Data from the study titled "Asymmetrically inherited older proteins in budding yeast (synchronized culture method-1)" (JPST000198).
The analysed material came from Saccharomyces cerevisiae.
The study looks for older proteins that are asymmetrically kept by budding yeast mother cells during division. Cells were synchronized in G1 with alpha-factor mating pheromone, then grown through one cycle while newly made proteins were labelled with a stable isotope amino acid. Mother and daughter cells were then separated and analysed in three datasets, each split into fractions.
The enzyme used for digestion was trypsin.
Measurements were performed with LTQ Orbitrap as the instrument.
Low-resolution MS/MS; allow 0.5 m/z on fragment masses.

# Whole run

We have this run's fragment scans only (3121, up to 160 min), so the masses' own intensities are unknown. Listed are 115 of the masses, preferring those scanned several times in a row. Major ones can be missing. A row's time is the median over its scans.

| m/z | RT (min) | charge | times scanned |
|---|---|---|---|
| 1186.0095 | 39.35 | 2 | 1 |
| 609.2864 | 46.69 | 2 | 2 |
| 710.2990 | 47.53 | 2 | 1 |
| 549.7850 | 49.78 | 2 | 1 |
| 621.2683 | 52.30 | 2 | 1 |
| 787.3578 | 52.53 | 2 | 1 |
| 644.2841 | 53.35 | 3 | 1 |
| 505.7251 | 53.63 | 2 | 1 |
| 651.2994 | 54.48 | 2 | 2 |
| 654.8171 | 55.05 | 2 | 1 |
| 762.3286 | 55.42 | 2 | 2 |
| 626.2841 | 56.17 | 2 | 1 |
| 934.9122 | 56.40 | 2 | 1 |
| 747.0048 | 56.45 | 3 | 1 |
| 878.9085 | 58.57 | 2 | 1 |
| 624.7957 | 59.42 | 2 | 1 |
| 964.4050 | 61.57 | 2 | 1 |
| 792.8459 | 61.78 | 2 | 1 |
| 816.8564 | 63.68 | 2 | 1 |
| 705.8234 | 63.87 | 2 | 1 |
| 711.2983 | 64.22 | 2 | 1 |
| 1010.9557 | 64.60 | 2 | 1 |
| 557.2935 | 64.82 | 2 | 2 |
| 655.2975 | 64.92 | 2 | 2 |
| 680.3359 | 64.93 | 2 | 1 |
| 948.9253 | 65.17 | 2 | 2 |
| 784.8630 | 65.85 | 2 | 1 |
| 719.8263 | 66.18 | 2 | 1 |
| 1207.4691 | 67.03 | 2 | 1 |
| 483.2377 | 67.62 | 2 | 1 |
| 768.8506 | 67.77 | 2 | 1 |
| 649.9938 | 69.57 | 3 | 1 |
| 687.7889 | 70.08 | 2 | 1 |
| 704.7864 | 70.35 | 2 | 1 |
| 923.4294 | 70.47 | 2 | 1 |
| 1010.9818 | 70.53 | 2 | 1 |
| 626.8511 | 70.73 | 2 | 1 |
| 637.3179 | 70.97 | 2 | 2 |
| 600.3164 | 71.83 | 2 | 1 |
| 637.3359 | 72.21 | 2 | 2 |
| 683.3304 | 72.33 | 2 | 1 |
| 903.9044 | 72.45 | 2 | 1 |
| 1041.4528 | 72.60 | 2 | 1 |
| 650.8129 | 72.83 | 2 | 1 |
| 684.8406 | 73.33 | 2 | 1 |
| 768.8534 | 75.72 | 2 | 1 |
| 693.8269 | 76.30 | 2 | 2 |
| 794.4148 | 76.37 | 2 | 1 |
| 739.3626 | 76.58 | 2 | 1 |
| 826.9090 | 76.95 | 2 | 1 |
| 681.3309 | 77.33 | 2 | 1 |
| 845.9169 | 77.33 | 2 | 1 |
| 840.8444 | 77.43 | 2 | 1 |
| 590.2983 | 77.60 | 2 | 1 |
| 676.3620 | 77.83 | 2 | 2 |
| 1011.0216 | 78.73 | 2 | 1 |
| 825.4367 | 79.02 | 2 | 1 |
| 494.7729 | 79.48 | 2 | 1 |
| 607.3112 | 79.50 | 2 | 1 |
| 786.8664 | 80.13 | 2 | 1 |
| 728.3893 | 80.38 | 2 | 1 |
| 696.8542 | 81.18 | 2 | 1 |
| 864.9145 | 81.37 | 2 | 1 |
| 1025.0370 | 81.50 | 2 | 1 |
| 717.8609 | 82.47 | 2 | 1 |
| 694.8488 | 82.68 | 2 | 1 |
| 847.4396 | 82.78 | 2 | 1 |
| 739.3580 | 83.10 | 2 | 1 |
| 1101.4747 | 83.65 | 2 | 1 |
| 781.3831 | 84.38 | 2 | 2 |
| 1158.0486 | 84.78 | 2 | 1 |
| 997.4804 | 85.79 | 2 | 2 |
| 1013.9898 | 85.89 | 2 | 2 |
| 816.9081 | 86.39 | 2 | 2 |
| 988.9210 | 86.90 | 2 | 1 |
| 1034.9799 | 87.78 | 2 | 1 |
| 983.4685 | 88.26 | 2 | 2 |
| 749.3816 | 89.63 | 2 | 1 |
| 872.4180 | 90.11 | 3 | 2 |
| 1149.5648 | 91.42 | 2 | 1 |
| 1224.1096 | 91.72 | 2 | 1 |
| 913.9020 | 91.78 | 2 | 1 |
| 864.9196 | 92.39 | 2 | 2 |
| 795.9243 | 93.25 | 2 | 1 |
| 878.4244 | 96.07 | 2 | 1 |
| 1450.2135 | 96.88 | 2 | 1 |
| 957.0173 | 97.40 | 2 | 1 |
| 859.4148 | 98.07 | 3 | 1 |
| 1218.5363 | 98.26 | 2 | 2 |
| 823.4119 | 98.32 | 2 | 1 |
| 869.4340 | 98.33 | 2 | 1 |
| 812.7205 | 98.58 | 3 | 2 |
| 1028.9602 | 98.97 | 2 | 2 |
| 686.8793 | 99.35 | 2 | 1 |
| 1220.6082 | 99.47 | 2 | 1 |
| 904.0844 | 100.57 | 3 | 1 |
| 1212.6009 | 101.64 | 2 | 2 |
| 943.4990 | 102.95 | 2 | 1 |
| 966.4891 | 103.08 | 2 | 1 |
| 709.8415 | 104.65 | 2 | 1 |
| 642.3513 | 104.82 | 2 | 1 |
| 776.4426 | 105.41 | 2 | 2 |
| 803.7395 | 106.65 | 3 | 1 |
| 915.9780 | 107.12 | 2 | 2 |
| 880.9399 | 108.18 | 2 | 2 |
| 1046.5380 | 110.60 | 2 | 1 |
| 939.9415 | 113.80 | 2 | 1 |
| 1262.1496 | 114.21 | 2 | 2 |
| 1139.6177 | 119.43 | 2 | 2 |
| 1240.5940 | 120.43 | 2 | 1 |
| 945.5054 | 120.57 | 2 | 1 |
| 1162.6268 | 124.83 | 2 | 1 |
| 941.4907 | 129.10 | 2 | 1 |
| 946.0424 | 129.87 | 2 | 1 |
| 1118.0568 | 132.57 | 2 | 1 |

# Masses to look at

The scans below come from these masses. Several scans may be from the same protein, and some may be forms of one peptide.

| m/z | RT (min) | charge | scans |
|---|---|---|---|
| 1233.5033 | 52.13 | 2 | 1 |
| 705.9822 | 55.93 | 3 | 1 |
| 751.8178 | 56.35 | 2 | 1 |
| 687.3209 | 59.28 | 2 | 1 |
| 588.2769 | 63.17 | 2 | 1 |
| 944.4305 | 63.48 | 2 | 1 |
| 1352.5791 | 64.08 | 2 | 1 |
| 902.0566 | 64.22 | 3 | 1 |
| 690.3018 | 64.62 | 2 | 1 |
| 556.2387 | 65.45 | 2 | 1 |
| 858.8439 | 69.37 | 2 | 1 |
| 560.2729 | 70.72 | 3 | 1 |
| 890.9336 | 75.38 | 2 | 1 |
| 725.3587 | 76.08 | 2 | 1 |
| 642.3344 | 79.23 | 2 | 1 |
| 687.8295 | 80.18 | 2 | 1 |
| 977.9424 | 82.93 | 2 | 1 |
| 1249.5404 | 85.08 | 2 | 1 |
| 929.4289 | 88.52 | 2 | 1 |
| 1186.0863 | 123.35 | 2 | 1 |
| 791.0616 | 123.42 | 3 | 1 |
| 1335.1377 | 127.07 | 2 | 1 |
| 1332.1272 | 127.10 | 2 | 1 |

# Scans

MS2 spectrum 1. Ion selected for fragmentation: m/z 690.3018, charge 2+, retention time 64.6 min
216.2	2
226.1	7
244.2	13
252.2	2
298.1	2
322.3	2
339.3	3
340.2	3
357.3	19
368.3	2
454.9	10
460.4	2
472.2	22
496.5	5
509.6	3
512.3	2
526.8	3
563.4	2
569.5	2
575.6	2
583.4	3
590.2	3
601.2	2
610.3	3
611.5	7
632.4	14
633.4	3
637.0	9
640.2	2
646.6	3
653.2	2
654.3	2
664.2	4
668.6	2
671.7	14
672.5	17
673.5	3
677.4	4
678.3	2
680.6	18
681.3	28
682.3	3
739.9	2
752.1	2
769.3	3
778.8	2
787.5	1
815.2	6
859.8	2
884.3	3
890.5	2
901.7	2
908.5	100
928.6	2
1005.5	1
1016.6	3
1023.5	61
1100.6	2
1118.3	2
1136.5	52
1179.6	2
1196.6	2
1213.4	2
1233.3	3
Putative peptide: NELDPEADSFDK
Probability correct: 99%
Source protein: SWI5-dependent HO expression protein 2 (SHE2, P36068)
Fragment assignments: y4 496.5; y5 611.5; y8 908.5; y8++ 454.9; y9 1023.5; y10 1136.5; b2 244.2; b3 357.3; b4 472.2; b7 769.3; b8 884.3; b2-H2O 226.1; b3-H2O 339.3; b3-NH3 340.2; a2 216.2

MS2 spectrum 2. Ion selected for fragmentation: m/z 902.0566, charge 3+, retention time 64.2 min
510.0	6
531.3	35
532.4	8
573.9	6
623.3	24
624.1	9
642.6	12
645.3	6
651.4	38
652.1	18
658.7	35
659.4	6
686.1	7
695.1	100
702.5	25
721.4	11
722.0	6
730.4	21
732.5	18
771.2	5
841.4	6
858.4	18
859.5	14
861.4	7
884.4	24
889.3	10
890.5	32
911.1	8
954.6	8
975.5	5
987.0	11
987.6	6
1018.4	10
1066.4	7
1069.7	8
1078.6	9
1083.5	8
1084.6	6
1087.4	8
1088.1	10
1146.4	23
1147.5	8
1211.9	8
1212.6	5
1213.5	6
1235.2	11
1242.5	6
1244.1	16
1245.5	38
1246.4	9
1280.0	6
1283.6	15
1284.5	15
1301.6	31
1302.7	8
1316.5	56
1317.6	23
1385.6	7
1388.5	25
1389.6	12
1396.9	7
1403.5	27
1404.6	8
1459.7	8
Putative peptide: MPEDTTDVEQVASPNDNESNPSEAK
Probability correct: 99%
Source protein: Chitin biosynthesis protein CHS5 (CHS5, Q12114)
Fragment assignments: y5 531.3; y6 645.3; y7 732.5; y8 861.4; y9 975.5; y12 1301.6; y12++ 651.4; y13 1388.5; y13++ 695.1; y14 1459.7; y14++ 730.4; b8 889.3; b9 1018.4; b10 1146.4; b11 1245.5; b11++ 623.3; b12 1316.5; b12++ 658.7; b13 1403.5; b13++ 702.5; b18++ 987.0; b20++ 1087.4; b23++ 1244.1; y14-H2O++ 721.4; b13-H2O 1385.6; b20-H2O++ 1078.6; b23-H2O++ 1235.2; y5 iso1 532.4; b10 iso1 1147.5; b11 iso1 1246.4; y12 iso1 1302.7; b12 iso1 1317.6; y13 iso1 1389.6; b13 iso1 1404.6

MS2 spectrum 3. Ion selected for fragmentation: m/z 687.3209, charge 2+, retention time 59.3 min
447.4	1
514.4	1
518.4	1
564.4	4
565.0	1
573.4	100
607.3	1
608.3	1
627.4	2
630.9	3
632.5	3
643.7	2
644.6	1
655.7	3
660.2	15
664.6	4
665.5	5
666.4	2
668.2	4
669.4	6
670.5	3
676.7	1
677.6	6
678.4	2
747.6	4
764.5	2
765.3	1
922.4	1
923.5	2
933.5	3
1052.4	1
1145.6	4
Putative peptide: IDPDWDNAQTAK
Probability correct: 99%
Source protein: Alpha-1,3-mannosyltransferase MNT3 (MNT3, P40549)
Fragment assignments: y4 447.4; y5 518.4; y6 632.5; y7 747.6; y8 933.5; y10 1145.6; y10++ 573.4; y11++ 630.9; y10-H2O++ 564.4

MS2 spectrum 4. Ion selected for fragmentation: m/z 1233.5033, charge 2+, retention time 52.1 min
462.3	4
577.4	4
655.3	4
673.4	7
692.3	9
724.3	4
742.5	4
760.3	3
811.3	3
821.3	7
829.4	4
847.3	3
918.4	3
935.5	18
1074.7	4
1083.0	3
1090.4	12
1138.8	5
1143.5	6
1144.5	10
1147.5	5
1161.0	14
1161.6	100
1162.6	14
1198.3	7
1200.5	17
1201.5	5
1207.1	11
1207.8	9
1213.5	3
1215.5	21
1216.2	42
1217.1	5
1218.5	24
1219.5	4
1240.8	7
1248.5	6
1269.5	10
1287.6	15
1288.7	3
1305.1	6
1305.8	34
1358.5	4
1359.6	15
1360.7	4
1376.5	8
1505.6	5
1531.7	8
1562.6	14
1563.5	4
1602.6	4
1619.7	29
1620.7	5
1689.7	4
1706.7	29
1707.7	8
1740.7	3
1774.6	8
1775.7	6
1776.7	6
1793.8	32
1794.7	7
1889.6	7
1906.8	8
Putative peptide: TAEEELSSGGEQSPENEDDNNSK
Probability correct: 99%
Source protein: Mitochondrial intermembrane space import and assembly protein 40 (MIA40, P36046)
Fragment assignments: y4 462.3; y5 577.4; y6 692.3; y7 821.3; y8 935.5; y10 1161.6; y11 1248.5; y12 1376.5; y13 1505.6; y14 1562.6; y15 1619.7; y16 1706.7; y17 1793.8; y18 1906.8; y20++ 1083.0; y21++ 1147.5; b6 673.4; b7 760.3; b8 847.3; b11 1090.4; b12 1218.5; b13 1305.8; b15 1531.7; b17 1774.6; y8-NH3 918.4; y10-H2O 1143.5; y10-NH3 1144.5; y12-H2O 1358.5; y12-NH3 1359.6; y15-NH3 1602.6; y16-NH3 1689.7; b6-H2O 655.3; b7-H2O 742.5; b8-H2O 829.4; b12-H2O 1200.5; b13-H2O 1287.6; y10 iso1 1162.6; b12 iso1 1219.5; b13-H2O iso1 1288.7; y12-NH3 iso1 1360.7; y14 iso1 1563.5; y15 iso1 1620.7; y16 iso1 1707.7; y17 iso1 1794.7

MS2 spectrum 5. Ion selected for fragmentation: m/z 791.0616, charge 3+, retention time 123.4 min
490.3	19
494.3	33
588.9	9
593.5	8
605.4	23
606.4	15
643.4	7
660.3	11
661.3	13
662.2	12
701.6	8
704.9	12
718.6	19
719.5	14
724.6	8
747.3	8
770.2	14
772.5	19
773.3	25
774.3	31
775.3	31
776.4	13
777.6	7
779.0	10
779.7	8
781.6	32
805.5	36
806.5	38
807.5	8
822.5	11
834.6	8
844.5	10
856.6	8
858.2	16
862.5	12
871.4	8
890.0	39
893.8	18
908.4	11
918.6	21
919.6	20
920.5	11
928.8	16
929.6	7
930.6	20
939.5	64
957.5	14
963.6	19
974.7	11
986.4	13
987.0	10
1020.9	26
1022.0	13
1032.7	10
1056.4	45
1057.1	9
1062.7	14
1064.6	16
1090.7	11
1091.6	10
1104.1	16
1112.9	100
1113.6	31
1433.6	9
Putative peptide: NEETDATFSNSLVEQIVYALK
Probability correct: 99%
Source protein: NADPH-dependent alpha-keto amide reductase (YDL124W, Q07551)
Fragment assignments: y4 494.3; y5 593.5; y7 834.6; y8 963.6; y9 1062.7; y15++ 856.6; y19++ 1064.6; b6 660.3; b8 908.4; b13++ 704.9; b16++ 890.0; b17++ 939.5; b18++ 1020.9; b19++ 1056.4; b20++ 1112.9; b17-H2O++ 930.6; b20-H2O++ 1104.1

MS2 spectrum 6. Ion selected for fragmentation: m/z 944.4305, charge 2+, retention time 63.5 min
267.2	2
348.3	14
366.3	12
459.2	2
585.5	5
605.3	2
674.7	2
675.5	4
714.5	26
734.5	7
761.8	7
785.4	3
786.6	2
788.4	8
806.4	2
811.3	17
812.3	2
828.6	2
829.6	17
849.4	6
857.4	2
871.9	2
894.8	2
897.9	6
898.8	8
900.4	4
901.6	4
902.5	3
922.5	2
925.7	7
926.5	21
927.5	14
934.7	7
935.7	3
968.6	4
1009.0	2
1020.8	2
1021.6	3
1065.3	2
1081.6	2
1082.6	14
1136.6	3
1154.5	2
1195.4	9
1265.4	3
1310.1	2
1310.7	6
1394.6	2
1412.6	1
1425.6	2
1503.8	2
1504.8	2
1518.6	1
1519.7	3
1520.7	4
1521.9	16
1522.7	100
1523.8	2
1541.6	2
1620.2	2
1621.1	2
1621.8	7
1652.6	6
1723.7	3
Putative peptide: EHVPDDINLDEEEEAK[+6.0201]
Probability correct: 90%
Source protein: Mitochondrial distribution and morphology protein 38 (MDM38, Q08179)
Fragment assignments: y8 968.6; y9 1082.6; y10 1195.4; y11 1310.7; y13 1522.7; y13++ 761.8; y14 1621.8; y14++ 811.3; b3 366.3; b7 806.4; b3-H2O 348.3; b6-H2O 675.5; b7-H2O 788.4; y13 iso1 1523.8

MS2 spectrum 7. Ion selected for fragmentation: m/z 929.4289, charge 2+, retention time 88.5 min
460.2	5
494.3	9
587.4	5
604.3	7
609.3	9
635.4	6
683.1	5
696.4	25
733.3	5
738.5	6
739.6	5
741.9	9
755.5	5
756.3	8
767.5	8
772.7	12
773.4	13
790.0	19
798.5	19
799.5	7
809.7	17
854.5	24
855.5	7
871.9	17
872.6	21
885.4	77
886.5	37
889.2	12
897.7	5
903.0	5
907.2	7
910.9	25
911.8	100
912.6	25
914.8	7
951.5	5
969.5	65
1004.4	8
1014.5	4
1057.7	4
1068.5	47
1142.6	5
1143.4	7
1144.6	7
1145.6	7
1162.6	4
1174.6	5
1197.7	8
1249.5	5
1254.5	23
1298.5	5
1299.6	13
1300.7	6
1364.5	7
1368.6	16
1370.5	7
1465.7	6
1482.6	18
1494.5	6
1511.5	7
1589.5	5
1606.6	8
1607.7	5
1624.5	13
Putative peptide: DFLNNGEVDSASDFISK
Probability correct: 99%
Source protein: 26S proteasome regulatory subunit RPN3 (RPN3, P40016)
Fragment assignments: y4 494.3; y5 609.3; y6 696.4; y7 767.5; y8 854.5; y9 969.5; y10 1068.5; y11 1197.7; y12 1254.5; y13 1368.6; y14 1482.6; y14++ 741.9; y15++ 798.5; y16++ 871.9; b5 604.3; b8 889.2; b9 1004.4; b11 1162.6; b12 1249.5; b13 1364.5; b14 1511.5; b15 1624.5; y9-H2O 951.5; y14-NH3 1465.7; b5-NH3 587.4; b7-NH3 773.4; b11-H2O 1144.6; b14-NH3 1494.5; b15-H2O 1606.6; y8 iso1 855.5

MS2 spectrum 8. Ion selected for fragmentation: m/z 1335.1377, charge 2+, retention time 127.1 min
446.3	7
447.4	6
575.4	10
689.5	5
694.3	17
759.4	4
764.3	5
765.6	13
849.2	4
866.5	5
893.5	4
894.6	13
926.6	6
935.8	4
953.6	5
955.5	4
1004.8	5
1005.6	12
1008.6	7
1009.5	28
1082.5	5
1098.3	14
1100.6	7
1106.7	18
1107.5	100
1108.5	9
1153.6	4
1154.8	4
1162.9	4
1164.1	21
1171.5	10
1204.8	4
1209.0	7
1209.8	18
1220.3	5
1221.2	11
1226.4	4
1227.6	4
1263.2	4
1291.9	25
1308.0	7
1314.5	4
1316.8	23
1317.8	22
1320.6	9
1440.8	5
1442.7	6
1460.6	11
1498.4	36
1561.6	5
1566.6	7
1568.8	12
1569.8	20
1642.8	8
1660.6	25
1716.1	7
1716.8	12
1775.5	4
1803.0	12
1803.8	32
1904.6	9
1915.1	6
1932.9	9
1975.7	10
Putative peptide: DINIPIAESFAC[+57.0215]ETVDEALEAAER[+6.0201]
Probability correct: 99%
Source protein: Carbamoyl phosphate synthase arginine-specific large chain (CPA2, P03965)
Fragment assignments: y6 694.3; y7 765.6; y8 894.6; y9 1009.5; y11 1209.8; y13 1498.4; y14 1569.8; y15 1716.8; y16 1803.8; y17 1932.9; y20++ 1107.5; y21++ 1164.1; y22++ 1221.2; b8 866.5; b9 953.6; b10 1100.6; b11 1171.5; b13 1460.6; b14 1561.6; b15 1660.6; b17 1904.6; b18 1975.7; y12-H2O 1320.6; y16-H2O++ 893.5; b8-NH3 849.2; b10-H2O 1082.5; b11-H2O 1153.6; b12-NH3 1314.5; b13-H2O 1442.7; b15-H2O 1642.8

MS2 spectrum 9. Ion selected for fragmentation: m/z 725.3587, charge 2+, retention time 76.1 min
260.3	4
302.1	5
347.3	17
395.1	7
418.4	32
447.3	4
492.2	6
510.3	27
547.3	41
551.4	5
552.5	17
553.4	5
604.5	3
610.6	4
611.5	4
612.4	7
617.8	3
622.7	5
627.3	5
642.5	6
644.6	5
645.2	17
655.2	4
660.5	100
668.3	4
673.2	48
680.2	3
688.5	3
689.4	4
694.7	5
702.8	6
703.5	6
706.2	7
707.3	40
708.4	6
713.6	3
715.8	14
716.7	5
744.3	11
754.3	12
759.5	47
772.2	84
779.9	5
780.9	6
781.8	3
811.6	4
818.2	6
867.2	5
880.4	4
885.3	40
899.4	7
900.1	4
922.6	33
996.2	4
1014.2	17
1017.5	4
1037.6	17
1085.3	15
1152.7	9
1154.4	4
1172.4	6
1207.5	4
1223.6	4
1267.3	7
Putative peptide: EPADDYVLEASIK
Probability correct: 99%
Source protein: Elongator complex protein 2 (ELP2, P42935)
Fragment assignments: y2 260.3; y3 347.3; y4 418.4; y5 547.3; y6 660.5; y7 759.5; y8 922.6; y9 1037.6; y10 1152.7; y11 1223.6; y11++ 612.4; y6-H2O 642.5; b5-H2O or y9-H2O++ 510.3

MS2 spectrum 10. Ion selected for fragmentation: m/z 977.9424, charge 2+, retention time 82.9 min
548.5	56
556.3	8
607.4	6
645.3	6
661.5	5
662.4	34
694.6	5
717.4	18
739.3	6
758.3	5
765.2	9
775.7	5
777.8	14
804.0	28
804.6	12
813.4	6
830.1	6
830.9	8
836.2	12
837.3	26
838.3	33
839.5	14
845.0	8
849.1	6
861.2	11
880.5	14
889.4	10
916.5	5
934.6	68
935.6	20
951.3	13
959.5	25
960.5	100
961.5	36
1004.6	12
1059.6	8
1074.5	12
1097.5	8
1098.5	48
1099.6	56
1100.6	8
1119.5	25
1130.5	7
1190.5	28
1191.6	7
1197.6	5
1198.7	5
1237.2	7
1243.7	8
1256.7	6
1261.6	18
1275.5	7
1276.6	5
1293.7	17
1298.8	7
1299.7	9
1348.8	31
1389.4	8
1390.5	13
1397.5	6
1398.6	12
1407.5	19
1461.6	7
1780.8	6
Putative peptide: AYSGDISAADDNLNPFER
Probability correct: 99%
Source protein: Altered inheritance of mitochondria protein 3 (AIM3, P38266)
Fragment assignments: y4 548.5; y5 662.4; y7 889.4; y8 1004.6; y9 1119.5; y10 1190.5; y11 1261.6; y12 1348.8; y13 1461.6; y16++ 861.2; b6 607.4; b8 765.2; b9 836.2; b10 951.3; b13 1293.7; b14 1407.5; b17 1780.8; y5-NH3 645.3; y6-NH3 758.3; y11-H2O 1243.7; b13-H2O 1275.5; b14-NH3 1390.5; y10 iso1 1191.6

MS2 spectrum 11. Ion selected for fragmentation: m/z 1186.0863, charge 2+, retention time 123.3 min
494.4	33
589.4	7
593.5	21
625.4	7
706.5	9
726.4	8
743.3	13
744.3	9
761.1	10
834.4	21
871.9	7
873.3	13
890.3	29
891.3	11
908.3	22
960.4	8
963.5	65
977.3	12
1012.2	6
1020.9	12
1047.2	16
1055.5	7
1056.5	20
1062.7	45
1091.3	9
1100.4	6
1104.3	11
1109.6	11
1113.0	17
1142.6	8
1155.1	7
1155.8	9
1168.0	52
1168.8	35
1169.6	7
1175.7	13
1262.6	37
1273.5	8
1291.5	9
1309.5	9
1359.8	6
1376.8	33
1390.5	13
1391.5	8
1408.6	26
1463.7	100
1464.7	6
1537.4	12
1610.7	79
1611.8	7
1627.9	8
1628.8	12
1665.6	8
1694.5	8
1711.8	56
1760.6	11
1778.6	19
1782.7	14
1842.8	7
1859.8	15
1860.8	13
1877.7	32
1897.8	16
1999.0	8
The same neutral mass as scan 5, at another charge and at about the same time. Shared peaks include that scan's b8, y4, y5, y7, y8 and y9.
Putative peptide: NEETDATFSNSLVEQIVYALK
Probability correct: 99%
Source protein: NADPH-dependent alpha-keto amide reductase (YDL124W, Q07551)
Fragment assignments: y4 494.4; y5 593.5; y6 706.5; y7 834.4; y8 963.5; y9 1062.7; y10 1175.7; y11 1262.6; y12 1376.8; y13 1463.7; y14 1610.7; y15 1711.8; y16 1782.7; y17 1897.8; y18 1999.0; b7 761.1; b8 908.3; b10 1109.6; b12 1309.5; b13 1408.6; b14 1537.4; b15 1665.6; b16 1778.6; b17 1877.7; y12-NH3 1359.8; y19-H2O++ 1055.5; b7-H2O 743.3; b8-H2O 890.3; b9-H2O 977.3; b10-H2O 1091.3; b12-H2O 1291.5; b13-H2O 1390.5; b16-H2O 1760.6; b17-H2O 1859.8; y13 iso1 1464.7; y14 iso1 1611.8

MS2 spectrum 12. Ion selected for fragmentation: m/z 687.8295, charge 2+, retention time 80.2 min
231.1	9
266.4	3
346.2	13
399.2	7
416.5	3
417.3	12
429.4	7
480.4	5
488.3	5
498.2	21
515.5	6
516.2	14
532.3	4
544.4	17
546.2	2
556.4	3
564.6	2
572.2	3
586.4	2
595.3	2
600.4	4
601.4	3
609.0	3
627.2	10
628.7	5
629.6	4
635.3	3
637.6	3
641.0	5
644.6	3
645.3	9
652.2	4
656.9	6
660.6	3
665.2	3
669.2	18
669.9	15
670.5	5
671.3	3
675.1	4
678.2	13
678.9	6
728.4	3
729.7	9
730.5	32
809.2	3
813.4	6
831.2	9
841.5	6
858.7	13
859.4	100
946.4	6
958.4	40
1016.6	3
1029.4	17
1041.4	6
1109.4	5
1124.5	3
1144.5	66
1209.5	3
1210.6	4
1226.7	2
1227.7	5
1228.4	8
Putative peptide: TEDAVEWDYLK[+6.0201]
Probability correct: 99%
Source protein: Glucan 1,3-beta-glucosidase 2 (EXG2, P52911)
Fragment assignments: y2 266.4; y3 429.4; y4 544.4; y5 730.5; y6 859.4; y7 958.4; y8 1029.4; y9 1144.5; b2 231.1; b3 346.2; b4 417.3; b5 516.2; b6 645.3; b7 831.2; b8 946.4; b9 1109.4; y6-H2O 841.5; b4-H2O 399.2; b5-H2O 498.2; b6-H2O 627.2; b7-H2O 813.4; parent-H2O++ 678.9

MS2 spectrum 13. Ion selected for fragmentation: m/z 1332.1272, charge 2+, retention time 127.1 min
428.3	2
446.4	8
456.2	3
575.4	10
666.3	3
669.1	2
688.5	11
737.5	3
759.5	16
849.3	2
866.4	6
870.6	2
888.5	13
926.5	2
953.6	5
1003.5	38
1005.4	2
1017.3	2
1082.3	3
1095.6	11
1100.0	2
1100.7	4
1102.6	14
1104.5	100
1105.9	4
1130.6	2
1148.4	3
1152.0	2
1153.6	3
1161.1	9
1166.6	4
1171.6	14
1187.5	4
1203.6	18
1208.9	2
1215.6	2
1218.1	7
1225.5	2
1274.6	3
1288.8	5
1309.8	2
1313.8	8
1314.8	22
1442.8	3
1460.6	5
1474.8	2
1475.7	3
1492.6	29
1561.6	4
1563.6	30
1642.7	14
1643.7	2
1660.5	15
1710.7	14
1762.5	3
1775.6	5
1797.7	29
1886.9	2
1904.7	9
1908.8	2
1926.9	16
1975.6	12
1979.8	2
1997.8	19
Compared with scan 8, the neutral mass is about 6.02 Da lighter. Recurring here: that scan's b8, b9, b10, b11, b13, b14, b15 and b17. Moved by the same mass: that scan's y6 to 688.5, y7 to 759.5, y8 to 888.5, y9 to 1003.5, y11 to 1203.6.
Putative peptide: DINIPIAESFAC[+57.0215]ETVDEALEAAER
Probability correct: 99%
Source protein: Carbamoyl phosphate synthase arginine-specific large chain (CPA2, P03965)
Fragment assignments: y4 446.4; y5 575.4; y6 688.5; y7 759.5; y8 888.5; y9 1003.5; y10 1102.6; y11 1203.6; y13 1492.6; y14 1563.6; y15 1710.7; y16 1797.7; y17 1926.9; y18 1997.8; y20++ 1104.5; y21++ 1161.1; y22++ 1218.1; y23++ 1274.6; b4 456.2; b6 666.3; b7 737.5; b8 866.4; b9 953.6; b10 1100.7; b11 1171.6; b13 1460.6; b14 1561.6; b15 1660.5; b16 1775.6; b17 1904.7; y8-H2O 870.6; y13-NH3 1475.7; y17-H2O 1908.8; y18-H2O 1979.8; y20-H2O++ 1095.6; y21-H2O++ 1152.0; b8-NH3 849.3; b11-H2O 1153.6; b13-H2O 1442.8; b15-H2O 1642.7; b17-H2O 1886.9; b12-NH3 or y12-H2O 1314.8

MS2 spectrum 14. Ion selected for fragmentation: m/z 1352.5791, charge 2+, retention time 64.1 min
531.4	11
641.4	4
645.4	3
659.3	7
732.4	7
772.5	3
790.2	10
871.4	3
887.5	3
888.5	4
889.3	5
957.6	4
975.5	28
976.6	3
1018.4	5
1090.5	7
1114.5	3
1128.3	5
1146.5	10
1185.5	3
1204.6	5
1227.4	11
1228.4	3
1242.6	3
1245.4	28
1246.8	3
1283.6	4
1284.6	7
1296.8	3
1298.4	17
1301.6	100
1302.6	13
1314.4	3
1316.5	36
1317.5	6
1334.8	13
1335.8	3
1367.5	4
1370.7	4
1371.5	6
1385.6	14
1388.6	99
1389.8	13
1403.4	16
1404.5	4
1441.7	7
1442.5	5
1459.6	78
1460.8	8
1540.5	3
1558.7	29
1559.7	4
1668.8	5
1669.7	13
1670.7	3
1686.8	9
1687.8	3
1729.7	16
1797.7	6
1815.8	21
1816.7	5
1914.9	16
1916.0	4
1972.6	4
The same neutral mass as scan 2, in a different charge state and at about the same time. The peaks in common include that scan's b12, y5, y6, y7, y9, y12, y13 and y14.
Putative peptide: MPEDTTDVEQVASPNDNESNPSEAK
Probability correct: 99%
Source protein: Chitin biosynthesis protein CHS5 (CHS5, Q12114)
Fragment assignments: y5 531.4; y6 645.4; y7 732.4; y9 975.5; y10 1090.5; y11 1204.6; y12 1301.6; y13 1388.6; y14 1459.6; y15 1558.7; y16 1686.8; y17 1815.8; y18 1914.9; b7 790.2; b8 889.3; b9 1018.4; b10 1146.5; b11 1245.4; b12 1316.5; b16 1729.7; b18 1972.6; y12-H2O 1283.6; y12-NH3 1284.6; y13-H2O 1370.7; y13-NH3 1371.5; y14-H2O 1441.7; y16-H2O 1668.8; y16-NH3 1669.7; b8-H2O 871.4; b10-H2O 1128.3; b11-H2O 1227.4; b12-H2O 1298.4; b13-H2O 1385.6; y9 iso1 976.6; y12 iso1 1302.6; b12 iso1 1317.5; y13 iso1 1389.8; y14 iso1 1460.8; y15 iso1 1559.7; y16-NH3 iso1 1670.7; y16 iso1 1687.8; y17 iso1 1816.7; y18 iso1 1916.0

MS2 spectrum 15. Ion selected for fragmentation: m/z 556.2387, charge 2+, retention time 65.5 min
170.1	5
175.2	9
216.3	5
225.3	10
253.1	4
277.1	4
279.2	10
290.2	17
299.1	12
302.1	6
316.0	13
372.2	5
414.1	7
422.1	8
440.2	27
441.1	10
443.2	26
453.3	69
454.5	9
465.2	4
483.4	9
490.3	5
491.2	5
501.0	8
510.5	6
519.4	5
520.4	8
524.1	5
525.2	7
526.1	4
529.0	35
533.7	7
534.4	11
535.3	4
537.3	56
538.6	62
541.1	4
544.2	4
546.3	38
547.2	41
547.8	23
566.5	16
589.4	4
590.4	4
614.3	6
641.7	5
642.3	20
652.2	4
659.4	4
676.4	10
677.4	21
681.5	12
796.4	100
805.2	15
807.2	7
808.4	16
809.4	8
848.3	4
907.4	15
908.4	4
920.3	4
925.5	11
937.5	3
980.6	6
Putative peptide: WEDDLYDR
Probability correct: 99%
Source protein: Protein YSC84 (YSC84, P32793)
Fragment assignments: y1 175.2; y2 290.2; y3 453.3; y4 566.5; y5 681.5; y6 796.4; y7 925.5; b4 546.3; b5 659.4; b7 937.5; y7-H2O 907.4; parent-H2O++ 547.2

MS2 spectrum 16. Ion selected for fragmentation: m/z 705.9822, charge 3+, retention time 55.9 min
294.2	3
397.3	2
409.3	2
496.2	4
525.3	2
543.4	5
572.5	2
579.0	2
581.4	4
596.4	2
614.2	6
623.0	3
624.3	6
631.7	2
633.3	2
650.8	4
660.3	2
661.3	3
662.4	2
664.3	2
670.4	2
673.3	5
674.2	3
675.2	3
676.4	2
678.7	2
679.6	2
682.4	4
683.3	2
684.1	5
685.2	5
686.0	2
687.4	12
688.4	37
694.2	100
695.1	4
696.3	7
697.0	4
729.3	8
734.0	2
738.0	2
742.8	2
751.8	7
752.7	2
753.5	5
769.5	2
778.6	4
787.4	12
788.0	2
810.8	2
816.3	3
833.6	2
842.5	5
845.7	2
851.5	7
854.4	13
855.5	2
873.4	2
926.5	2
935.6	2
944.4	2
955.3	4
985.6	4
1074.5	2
Putative peptide: IDSVQADSGSNSTTEQSDFK
Probability correct: 99%
Source protein: Protein SSD1 (SSD1, P24276)
Fragment assignments: y2 294.2; y4 496.2; y5 624.3; y6 753.5; y7 854.4; y8 955.3; y12++ 650.8; y13++ 694.2; y14++ 751.8; y15++ 787.4; y16++ 851.5; b5 543.4; b6 614.2; b7 729.3; b8 816.3; b11 1074.5; b5-H2O 525.3; b6-H2O 596.4

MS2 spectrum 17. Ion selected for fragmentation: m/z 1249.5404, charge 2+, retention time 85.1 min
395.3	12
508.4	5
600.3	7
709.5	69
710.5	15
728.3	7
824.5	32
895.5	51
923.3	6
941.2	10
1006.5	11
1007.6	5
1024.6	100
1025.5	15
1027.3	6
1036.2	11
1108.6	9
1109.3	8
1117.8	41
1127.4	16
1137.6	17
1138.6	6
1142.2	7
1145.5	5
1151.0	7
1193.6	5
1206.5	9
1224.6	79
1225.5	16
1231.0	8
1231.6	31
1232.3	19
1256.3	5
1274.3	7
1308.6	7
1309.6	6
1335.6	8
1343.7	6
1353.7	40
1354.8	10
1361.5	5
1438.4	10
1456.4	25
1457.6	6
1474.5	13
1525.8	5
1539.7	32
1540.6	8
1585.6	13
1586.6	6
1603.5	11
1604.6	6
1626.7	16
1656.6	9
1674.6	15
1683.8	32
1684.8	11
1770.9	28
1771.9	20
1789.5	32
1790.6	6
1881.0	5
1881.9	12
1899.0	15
Putative peptide: YTYGDQSGSWESIEADGGSIYGR
Probability correct: 99%
Source protein: Congo red hypersensitive protein 1 (CRH1, P53301)
Fragment assignments: y3 395.3; y4 508.4; y7 709.5; y8 824.5; y9 895.5; y10 1024.6; y11 1137.6; y12 1224.6; y13 1353.7; y14 1539.7; y15 1626.7; y16 1683.8; y17 1770.9; y18 1899.0; y20++ 1036.2; y21++ 1117.8; b5 600.3; b6 728.3; b10 1145.5; b11 1274.3; b12 1361.5; b13 1474.5; b14 1603.5; b15 1674.6; b16 1789.5; y10-H2O 1006.5; y12-H2O 1206.5; y13-H2O 1335.6; y18-H2O 1881.0; y18-NH3 1881.9; y21-H2O++ 1108.6; b10-H2O 1127.4; b12-H2O 1343.7; b13-H2O 1456.4; b14-H2O 1585.6; b15-H2O 1656.6; b9-H2O or y18-H2O++ 941.2; y7 iso1 710.5; y10 iso1 1025.5; y11 iso1 1138.6; y12 iso1 1225.5; y13 iso1 1354.8; y14 iso1 1540.6; b14 iso1 1604.6; y16 iso1 1684.8; y17 iso1 1771.9; b16 iso1 1790.6

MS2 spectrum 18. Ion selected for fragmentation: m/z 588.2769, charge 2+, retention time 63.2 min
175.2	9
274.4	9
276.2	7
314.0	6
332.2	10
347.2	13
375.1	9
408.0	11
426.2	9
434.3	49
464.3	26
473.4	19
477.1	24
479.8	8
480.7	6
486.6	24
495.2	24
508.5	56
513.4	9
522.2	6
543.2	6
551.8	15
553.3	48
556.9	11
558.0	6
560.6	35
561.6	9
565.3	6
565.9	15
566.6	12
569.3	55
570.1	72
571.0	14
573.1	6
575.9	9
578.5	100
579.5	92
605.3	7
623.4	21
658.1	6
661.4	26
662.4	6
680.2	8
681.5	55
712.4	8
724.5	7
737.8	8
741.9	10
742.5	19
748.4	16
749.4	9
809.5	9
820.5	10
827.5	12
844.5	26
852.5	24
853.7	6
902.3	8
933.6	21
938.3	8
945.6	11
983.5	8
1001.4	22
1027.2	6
Putative peptide: DDTYQLC[+57.0215]VR[+6.0201]
Probability correct: 98%
Source protein: 26S proteasome regulatory subunit RPN3 (RPN3, P40016)
Fragment assignments: y4 553.3; y5 681.5; y6 844.5; y7 945.6; y7++ 473.4; b3 332.2; b4 495.2; b5 623.4; y6-NH3 827.5; b3-H2O 314.0; b4-H2O 477.1; b5-H2O 605.3

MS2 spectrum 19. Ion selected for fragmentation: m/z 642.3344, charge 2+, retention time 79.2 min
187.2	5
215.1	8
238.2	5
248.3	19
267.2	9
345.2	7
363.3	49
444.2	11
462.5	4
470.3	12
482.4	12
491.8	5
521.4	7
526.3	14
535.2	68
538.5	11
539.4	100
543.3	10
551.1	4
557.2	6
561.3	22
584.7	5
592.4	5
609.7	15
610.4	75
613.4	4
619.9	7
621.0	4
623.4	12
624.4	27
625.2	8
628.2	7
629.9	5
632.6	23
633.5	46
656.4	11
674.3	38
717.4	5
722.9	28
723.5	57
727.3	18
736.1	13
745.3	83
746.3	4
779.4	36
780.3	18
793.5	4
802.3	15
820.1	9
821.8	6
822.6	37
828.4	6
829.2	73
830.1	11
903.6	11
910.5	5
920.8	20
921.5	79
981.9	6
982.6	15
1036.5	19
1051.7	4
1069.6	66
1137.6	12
Putative peptide: DVSC[+57.0215]VIAGLDTK[+6.0201]
Probability correct: 99%
Source protein: 4-nitrophenylphosphatase (PHO13, P19881)
Fragment assignments: y4 482.4; y5 539.4; y6 610.4; y7 723.5; y8 822.6; y9 982.6; y9++ 491.8; y10 1069.6; y10++ 535.2; b2 215.1; b5 561.3; b6 674.3; b8 802.3; y5-H2O 521.4; y6-H2O 592.4; y10-H2O 1051.7; y10-H2O++ 526.3; b4-H2O 444.2; b5-H2O 543.3; b6-H2O 656.4; b7-H2O 727.3; a2 187.2; a7 717.4; parent-H2O++ 633.5

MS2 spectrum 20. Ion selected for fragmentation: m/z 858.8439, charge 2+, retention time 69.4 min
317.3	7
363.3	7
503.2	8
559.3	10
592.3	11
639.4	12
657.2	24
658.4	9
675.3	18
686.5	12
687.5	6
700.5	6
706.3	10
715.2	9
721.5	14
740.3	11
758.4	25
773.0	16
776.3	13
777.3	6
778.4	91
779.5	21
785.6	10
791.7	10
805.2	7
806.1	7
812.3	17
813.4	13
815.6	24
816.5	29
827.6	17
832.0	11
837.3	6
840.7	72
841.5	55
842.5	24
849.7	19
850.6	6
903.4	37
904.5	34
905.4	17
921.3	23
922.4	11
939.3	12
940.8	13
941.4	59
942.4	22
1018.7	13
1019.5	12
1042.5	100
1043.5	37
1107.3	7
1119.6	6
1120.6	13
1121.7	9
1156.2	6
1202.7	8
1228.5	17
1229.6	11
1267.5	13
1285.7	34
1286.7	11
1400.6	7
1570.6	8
Putative peptide: GDDGSGWTYGEC[+57.0215]DGLK
Probability correct: 99%
Source protein: Protein BZZ1 (BZZ1, P38822)
Fragment assignments: y5 592.3; y6 721.5; y7 778.4; y8 941.4; y9 1042.5; y10 1228.5; y11 1285.7; y14++ 773.0; b7 675.3; b8 776.3; b9 939.3; b13 1400.6; b15 1570.6; b7-H2O 657.2; b8-H2O 758.4; b11-H2O 1107.3; b12-H2O 1267.5; b7-H2O iso1 658.4; b8 iso1 777.3; y7 iso1 779.5; y8 iso1 942.4; y9 iso1 1043.5; y10 iso1 1229.6; y11 iso1 1286.7

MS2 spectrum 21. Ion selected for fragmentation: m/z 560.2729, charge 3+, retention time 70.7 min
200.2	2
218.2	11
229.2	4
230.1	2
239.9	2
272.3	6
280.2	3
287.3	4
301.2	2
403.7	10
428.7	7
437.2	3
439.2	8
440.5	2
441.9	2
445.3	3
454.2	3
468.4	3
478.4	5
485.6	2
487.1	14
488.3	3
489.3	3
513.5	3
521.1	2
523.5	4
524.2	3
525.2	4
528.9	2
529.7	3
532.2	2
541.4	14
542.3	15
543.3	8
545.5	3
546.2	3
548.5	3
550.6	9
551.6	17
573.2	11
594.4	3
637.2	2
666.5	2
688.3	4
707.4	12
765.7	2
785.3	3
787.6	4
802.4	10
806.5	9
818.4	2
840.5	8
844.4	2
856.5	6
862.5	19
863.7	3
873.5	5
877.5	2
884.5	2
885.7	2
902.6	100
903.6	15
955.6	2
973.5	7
Putative peptide: HDIDLLVANDPDADR
Probability correct: 90%
Source protein: Phosphoribomutase (PRM15, Q03262)
Fragment assignments: y5 573.2; y6 688.3; y7 802.4; y8 873.5; y8++ 437.2; y9++ 487.1; b5 594.4; b6 707.4; b7 806.5; b7++ 403.7; b8 877.5; y2-H2O 272.3

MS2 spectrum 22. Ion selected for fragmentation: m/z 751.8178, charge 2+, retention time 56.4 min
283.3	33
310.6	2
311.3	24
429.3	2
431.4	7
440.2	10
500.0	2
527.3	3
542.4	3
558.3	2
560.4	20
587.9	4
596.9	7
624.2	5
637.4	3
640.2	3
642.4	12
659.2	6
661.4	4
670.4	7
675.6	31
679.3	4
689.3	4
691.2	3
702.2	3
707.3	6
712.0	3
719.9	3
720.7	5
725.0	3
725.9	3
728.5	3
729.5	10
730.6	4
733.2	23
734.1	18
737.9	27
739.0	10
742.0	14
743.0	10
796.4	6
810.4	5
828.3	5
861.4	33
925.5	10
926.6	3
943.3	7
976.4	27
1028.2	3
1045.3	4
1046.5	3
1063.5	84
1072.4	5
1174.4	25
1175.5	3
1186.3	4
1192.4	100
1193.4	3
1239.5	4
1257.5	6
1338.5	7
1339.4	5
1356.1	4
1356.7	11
Putative peptide: YFESDDADENAVK
Probability correct: 99%
Source protein: Negative regulator of sporulation PMD1 (PMD1, P32634)
Fragment assignments: y4 431.4; y5 560.4; y6 675.6; y8 861.4; y9 976.4; y10 1063.5; y11 1192.4; y11++ 596.9; y12++ 670.4; b2 311.3; b3 440.2; b4 527.3; b5 642.4; b7 828.3; b8 943.3; b9 1072.4; b10 1186.3; b11 1257.5; b12 1356.7; y5-H2O 542.4; y7-H2O 728.5; y11-H2O 1174.4; b5-H2O 624.2; b7-H2O 810.4; b8-H2O 925.5; b11-H2O 1239.5; b12-H2O 1338.5; a2 283.3; y7-NH3 or a6 729.5; b8-H2O iso1 926.6; y11 iso1 1193.4; b12-H2O iso1 1339.4

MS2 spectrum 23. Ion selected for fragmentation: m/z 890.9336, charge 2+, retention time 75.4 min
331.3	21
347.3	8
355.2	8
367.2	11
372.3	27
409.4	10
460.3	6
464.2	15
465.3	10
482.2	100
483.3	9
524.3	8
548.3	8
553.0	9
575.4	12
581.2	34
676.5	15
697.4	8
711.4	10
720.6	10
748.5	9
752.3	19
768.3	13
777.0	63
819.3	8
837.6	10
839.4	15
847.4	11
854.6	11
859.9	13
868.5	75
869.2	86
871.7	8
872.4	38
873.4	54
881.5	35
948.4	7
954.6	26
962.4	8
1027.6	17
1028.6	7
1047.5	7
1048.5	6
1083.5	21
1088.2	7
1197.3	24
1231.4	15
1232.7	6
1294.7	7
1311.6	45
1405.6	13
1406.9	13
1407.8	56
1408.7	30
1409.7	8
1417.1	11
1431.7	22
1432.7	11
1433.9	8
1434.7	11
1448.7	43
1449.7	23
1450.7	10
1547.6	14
Putative peptide: VELQNNEDYTDIISK
Probability correct: 99%
Source protein: Nuclear migration protein NUM1 (NUM1, Q00402)
Fragment assignments: y3 347.3; y4 460.3; y5 575.4; y6 676.5; y7 839.4; y8 954.6; y9 1083.5; y11 1311.6; y12++ 720.6; y13++ 777.0; b12 1434.7; b13 1547.6; y11-NH3 1294.7; parent-H2O++ 881.5

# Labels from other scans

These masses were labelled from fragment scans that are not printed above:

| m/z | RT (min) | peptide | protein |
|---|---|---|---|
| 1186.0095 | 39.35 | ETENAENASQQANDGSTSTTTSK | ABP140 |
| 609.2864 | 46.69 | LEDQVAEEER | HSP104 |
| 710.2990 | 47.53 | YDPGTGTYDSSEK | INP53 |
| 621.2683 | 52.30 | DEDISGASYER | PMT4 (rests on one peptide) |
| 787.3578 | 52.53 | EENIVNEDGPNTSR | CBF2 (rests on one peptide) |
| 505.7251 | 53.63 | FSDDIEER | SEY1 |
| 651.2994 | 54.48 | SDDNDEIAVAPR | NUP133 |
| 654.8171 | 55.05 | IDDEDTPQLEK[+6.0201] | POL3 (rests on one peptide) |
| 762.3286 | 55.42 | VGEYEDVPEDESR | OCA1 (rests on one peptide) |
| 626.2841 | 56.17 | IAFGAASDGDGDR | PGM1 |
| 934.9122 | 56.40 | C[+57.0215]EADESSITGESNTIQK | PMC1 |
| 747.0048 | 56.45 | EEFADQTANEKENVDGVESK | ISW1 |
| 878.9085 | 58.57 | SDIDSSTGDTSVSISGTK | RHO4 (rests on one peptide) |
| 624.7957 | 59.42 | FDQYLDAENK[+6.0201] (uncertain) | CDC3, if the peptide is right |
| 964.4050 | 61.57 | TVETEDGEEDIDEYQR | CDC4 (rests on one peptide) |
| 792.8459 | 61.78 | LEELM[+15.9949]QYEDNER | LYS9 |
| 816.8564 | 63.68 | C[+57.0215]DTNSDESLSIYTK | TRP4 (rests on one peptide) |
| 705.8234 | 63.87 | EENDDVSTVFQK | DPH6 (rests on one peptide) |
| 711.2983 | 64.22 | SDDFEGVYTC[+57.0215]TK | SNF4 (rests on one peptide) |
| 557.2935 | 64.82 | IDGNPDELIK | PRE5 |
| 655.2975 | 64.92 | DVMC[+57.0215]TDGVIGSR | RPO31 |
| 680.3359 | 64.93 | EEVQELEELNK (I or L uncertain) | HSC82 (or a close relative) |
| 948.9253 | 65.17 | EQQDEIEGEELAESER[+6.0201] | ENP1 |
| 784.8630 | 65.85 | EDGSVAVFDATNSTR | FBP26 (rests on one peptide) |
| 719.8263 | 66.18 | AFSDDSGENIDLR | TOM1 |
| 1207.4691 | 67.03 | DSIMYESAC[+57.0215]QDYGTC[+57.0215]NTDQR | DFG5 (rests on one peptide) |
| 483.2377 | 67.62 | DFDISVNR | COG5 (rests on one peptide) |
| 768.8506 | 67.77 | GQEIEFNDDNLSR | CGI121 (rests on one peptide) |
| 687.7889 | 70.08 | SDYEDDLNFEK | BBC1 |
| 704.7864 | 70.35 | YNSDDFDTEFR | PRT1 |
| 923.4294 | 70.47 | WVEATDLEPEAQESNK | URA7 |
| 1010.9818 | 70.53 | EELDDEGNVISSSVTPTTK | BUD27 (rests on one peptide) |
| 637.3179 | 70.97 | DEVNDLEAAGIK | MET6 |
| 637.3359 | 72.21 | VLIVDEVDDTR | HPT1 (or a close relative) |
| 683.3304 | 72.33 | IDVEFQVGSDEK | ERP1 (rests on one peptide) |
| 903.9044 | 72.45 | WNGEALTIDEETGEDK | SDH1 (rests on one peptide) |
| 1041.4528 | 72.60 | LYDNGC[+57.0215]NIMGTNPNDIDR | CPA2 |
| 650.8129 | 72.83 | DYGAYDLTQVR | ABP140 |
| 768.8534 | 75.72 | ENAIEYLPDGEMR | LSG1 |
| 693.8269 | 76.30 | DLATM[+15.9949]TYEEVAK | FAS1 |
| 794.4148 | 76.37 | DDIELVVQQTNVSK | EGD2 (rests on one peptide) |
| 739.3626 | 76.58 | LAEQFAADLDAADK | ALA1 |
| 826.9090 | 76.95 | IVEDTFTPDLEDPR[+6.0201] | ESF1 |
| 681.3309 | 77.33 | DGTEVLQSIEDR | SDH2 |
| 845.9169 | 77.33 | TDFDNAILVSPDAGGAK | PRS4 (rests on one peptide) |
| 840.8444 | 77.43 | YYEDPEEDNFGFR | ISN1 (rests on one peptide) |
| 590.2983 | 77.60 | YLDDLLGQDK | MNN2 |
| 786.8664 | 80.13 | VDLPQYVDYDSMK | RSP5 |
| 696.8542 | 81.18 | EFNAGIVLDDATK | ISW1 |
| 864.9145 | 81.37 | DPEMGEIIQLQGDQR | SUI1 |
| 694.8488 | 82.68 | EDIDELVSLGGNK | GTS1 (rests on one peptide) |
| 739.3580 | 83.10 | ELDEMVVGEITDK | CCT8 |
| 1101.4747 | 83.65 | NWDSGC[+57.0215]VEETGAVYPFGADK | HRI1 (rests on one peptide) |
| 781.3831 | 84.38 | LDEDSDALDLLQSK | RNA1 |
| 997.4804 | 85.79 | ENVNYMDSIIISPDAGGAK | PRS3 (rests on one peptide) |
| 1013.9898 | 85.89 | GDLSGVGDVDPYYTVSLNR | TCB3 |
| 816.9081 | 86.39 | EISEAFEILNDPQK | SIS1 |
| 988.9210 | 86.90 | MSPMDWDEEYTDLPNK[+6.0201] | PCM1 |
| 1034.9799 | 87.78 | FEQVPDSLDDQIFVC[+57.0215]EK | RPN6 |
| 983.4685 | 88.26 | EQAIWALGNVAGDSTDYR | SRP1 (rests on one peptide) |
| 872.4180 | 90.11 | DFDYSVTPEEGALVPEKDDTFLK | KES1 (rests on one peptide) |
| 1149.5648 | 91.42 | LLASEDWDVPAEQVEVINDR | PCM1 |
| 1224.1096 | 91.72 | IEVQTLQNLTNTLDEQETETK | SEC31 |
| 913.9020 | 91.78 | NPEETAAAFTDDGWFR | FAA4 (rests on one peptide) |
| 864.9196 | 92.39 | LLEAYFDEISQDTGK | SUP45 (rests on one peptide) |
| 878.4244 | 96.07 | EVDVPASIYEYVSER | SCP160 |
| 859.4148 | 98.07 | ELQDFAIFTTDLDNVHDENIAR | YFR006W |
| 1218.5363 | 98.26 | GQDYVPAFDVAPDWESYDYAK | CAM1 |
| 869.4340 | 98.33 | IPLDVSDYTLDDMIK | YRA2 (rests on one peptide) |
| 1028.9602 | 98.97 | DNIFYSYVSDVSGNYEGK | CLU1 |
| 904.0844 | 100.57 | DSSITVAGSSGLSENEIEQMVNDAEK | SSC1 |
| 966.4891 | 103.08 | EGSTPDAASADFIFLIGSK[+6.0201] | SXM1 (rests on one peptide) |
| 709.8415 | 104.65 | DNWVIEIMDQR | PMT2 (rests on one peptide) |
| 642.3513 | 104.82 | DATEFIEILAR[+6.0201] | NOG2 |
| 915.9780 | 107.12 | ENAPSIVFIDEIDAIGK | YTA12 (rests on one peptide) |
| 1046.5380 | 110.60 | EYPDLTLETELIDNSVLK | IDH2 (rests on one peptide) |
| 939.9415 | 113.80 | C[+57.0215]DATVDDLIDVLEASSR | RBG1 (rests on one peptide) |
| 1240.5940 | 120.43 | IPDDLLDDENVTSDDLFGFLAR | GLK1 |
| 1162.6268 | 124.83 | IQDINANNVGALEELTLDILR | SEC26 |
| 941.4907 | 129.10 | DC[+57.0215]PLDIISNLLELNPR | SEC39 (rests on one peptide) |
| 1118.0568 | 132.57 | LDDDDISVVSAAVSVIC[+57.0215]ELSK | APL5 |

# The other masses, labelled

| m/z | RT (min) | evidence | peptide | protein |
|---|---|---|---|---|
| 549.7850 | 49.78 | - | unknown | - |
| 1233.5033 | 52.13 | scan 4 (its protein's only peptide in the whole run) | TAEEELSSGGEQSPENEDDNNSK | MIA40 (rests on one peptide) |
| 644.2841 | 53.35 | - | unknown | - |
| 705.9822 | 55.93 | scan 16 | IDSVQADSGSNSTTEQSDFK | SSD1 |
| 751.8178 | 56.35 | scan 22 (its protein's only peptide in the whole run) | YFESDDADENAVK | PMD1 (rests on one peptide) |
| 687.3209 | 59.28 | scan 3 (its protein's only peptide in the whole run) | IDPDWDNAQTAK | MNT3 (rests on one peptide) |
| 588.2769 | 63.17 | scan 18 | DDTYQLC[+57.0215]VR[+6.0201] | RPN3 |
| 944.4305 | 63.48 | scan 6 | EHVPDDINLDEEEEAK[+6.0201] | MDM38 |
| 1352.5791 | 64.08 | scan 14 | MPEDTTDVEQVASPNDNESNPSEAK | CHS5 |
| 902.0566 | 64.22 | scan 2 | MPEDTTDVEQVASPNDNESNPSEAK | CHS5 |
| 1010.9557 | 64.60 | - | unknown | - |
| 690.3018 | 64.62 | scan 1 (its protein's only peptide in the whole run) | NELDPEADSFDK | SHE2 (rests on one peptide) |
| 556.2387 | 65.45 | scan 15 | WEDDLYDR | YSC84 |
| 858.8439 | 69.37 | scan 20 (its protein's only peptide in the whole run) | GDDGSGWTYGEC[+57.0215]DGLK | BZZ1 (rests on one peptide) |
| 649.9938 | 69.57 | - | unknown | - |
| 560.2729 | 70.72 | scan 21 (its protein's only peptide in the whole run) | HDIDLLVANDPDADR | PRM15 (rests on one peptide) |
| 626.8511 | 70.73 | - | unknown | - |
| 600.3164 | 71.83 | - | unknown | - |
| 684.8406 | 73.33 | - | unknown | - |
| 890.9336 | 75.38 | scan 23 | VELQNNEDYTDIISK | NUM1 |
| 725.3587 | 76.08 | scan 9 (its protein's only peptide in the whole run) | EPADDYVLEASIK | ELP2 (rests on one peptide) |
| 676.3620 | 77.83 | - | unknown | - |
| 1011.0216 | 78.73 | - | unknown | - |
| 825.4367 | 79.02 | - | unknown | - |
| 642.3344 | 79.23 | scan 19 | DVSC[+57.0215]VIAGLDTK[+6.0201] | PHO13 |
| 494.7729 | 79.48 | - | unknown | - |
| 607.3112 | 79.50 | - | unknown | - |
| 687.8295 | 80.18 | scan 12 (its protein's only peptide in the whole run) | TEDAVEWDYLK[+6.0201] | EXG2 (rests on one peptide) |
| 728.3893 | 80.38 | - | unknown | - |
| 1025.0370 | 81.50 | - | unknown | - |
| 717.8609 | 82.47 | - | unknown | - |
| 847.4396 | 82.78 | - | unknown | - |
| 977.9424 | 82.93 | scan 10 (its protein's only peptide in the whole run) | AYSGDISAADDNLNPFER | AIM3 (rests on one peptide) |
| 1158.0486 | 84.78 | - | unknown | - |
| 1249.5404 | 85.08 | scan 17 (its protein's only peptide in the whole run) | YTYGDQSGSWESIEADGGSIYGR | CRH1 (rests on one peptide) |
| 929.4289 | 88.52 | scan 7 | DFLNNGEVDSASDFISK | RPN3 |
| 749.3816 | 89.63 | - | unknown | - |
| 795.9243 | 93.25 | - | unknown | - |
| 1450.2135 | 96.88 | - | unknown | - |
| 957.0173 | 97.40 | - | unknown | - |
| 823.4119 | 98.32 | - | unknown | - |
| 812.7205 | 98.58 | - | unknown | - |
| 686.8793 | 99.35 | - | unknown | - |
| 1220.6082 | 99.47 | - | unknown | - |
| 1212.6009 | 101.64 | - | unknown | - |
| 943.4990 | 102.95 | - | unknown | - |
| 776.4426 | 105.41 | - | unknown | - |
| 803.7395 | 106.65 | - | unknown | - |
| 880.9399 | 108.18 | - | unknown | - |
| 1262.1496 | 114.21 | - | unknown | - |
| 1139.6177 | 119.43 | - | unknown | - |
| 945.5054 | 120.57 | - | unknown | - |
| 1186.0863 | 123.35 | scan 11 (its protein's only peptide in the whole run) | NEETDATFSNSLVEQIVYALK | YDL124W (rests on one peptide) |
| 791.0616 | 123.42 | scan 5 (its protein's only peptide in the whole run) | NEETDATFSNSLVEQIVYALK | YDL124W (rests on one peptide) |
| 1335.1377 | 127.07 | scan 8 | DINIPIAESFAC[+57.0215]ETVDEALEAAER[+6.0201] | CPA2 |
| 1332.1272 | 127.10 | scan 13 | DINIPIAESFAC[+57.0215]ETVDEALEAAER | CPA2 |
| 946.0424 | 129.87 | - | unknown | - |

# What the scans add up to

- Scans 7 and 18: 2 peptides of 26S proteasome regulatory subunit RPN3 (RPN3, P40016). These scans cover residues 240-256 and 374-382 of its 523 residues.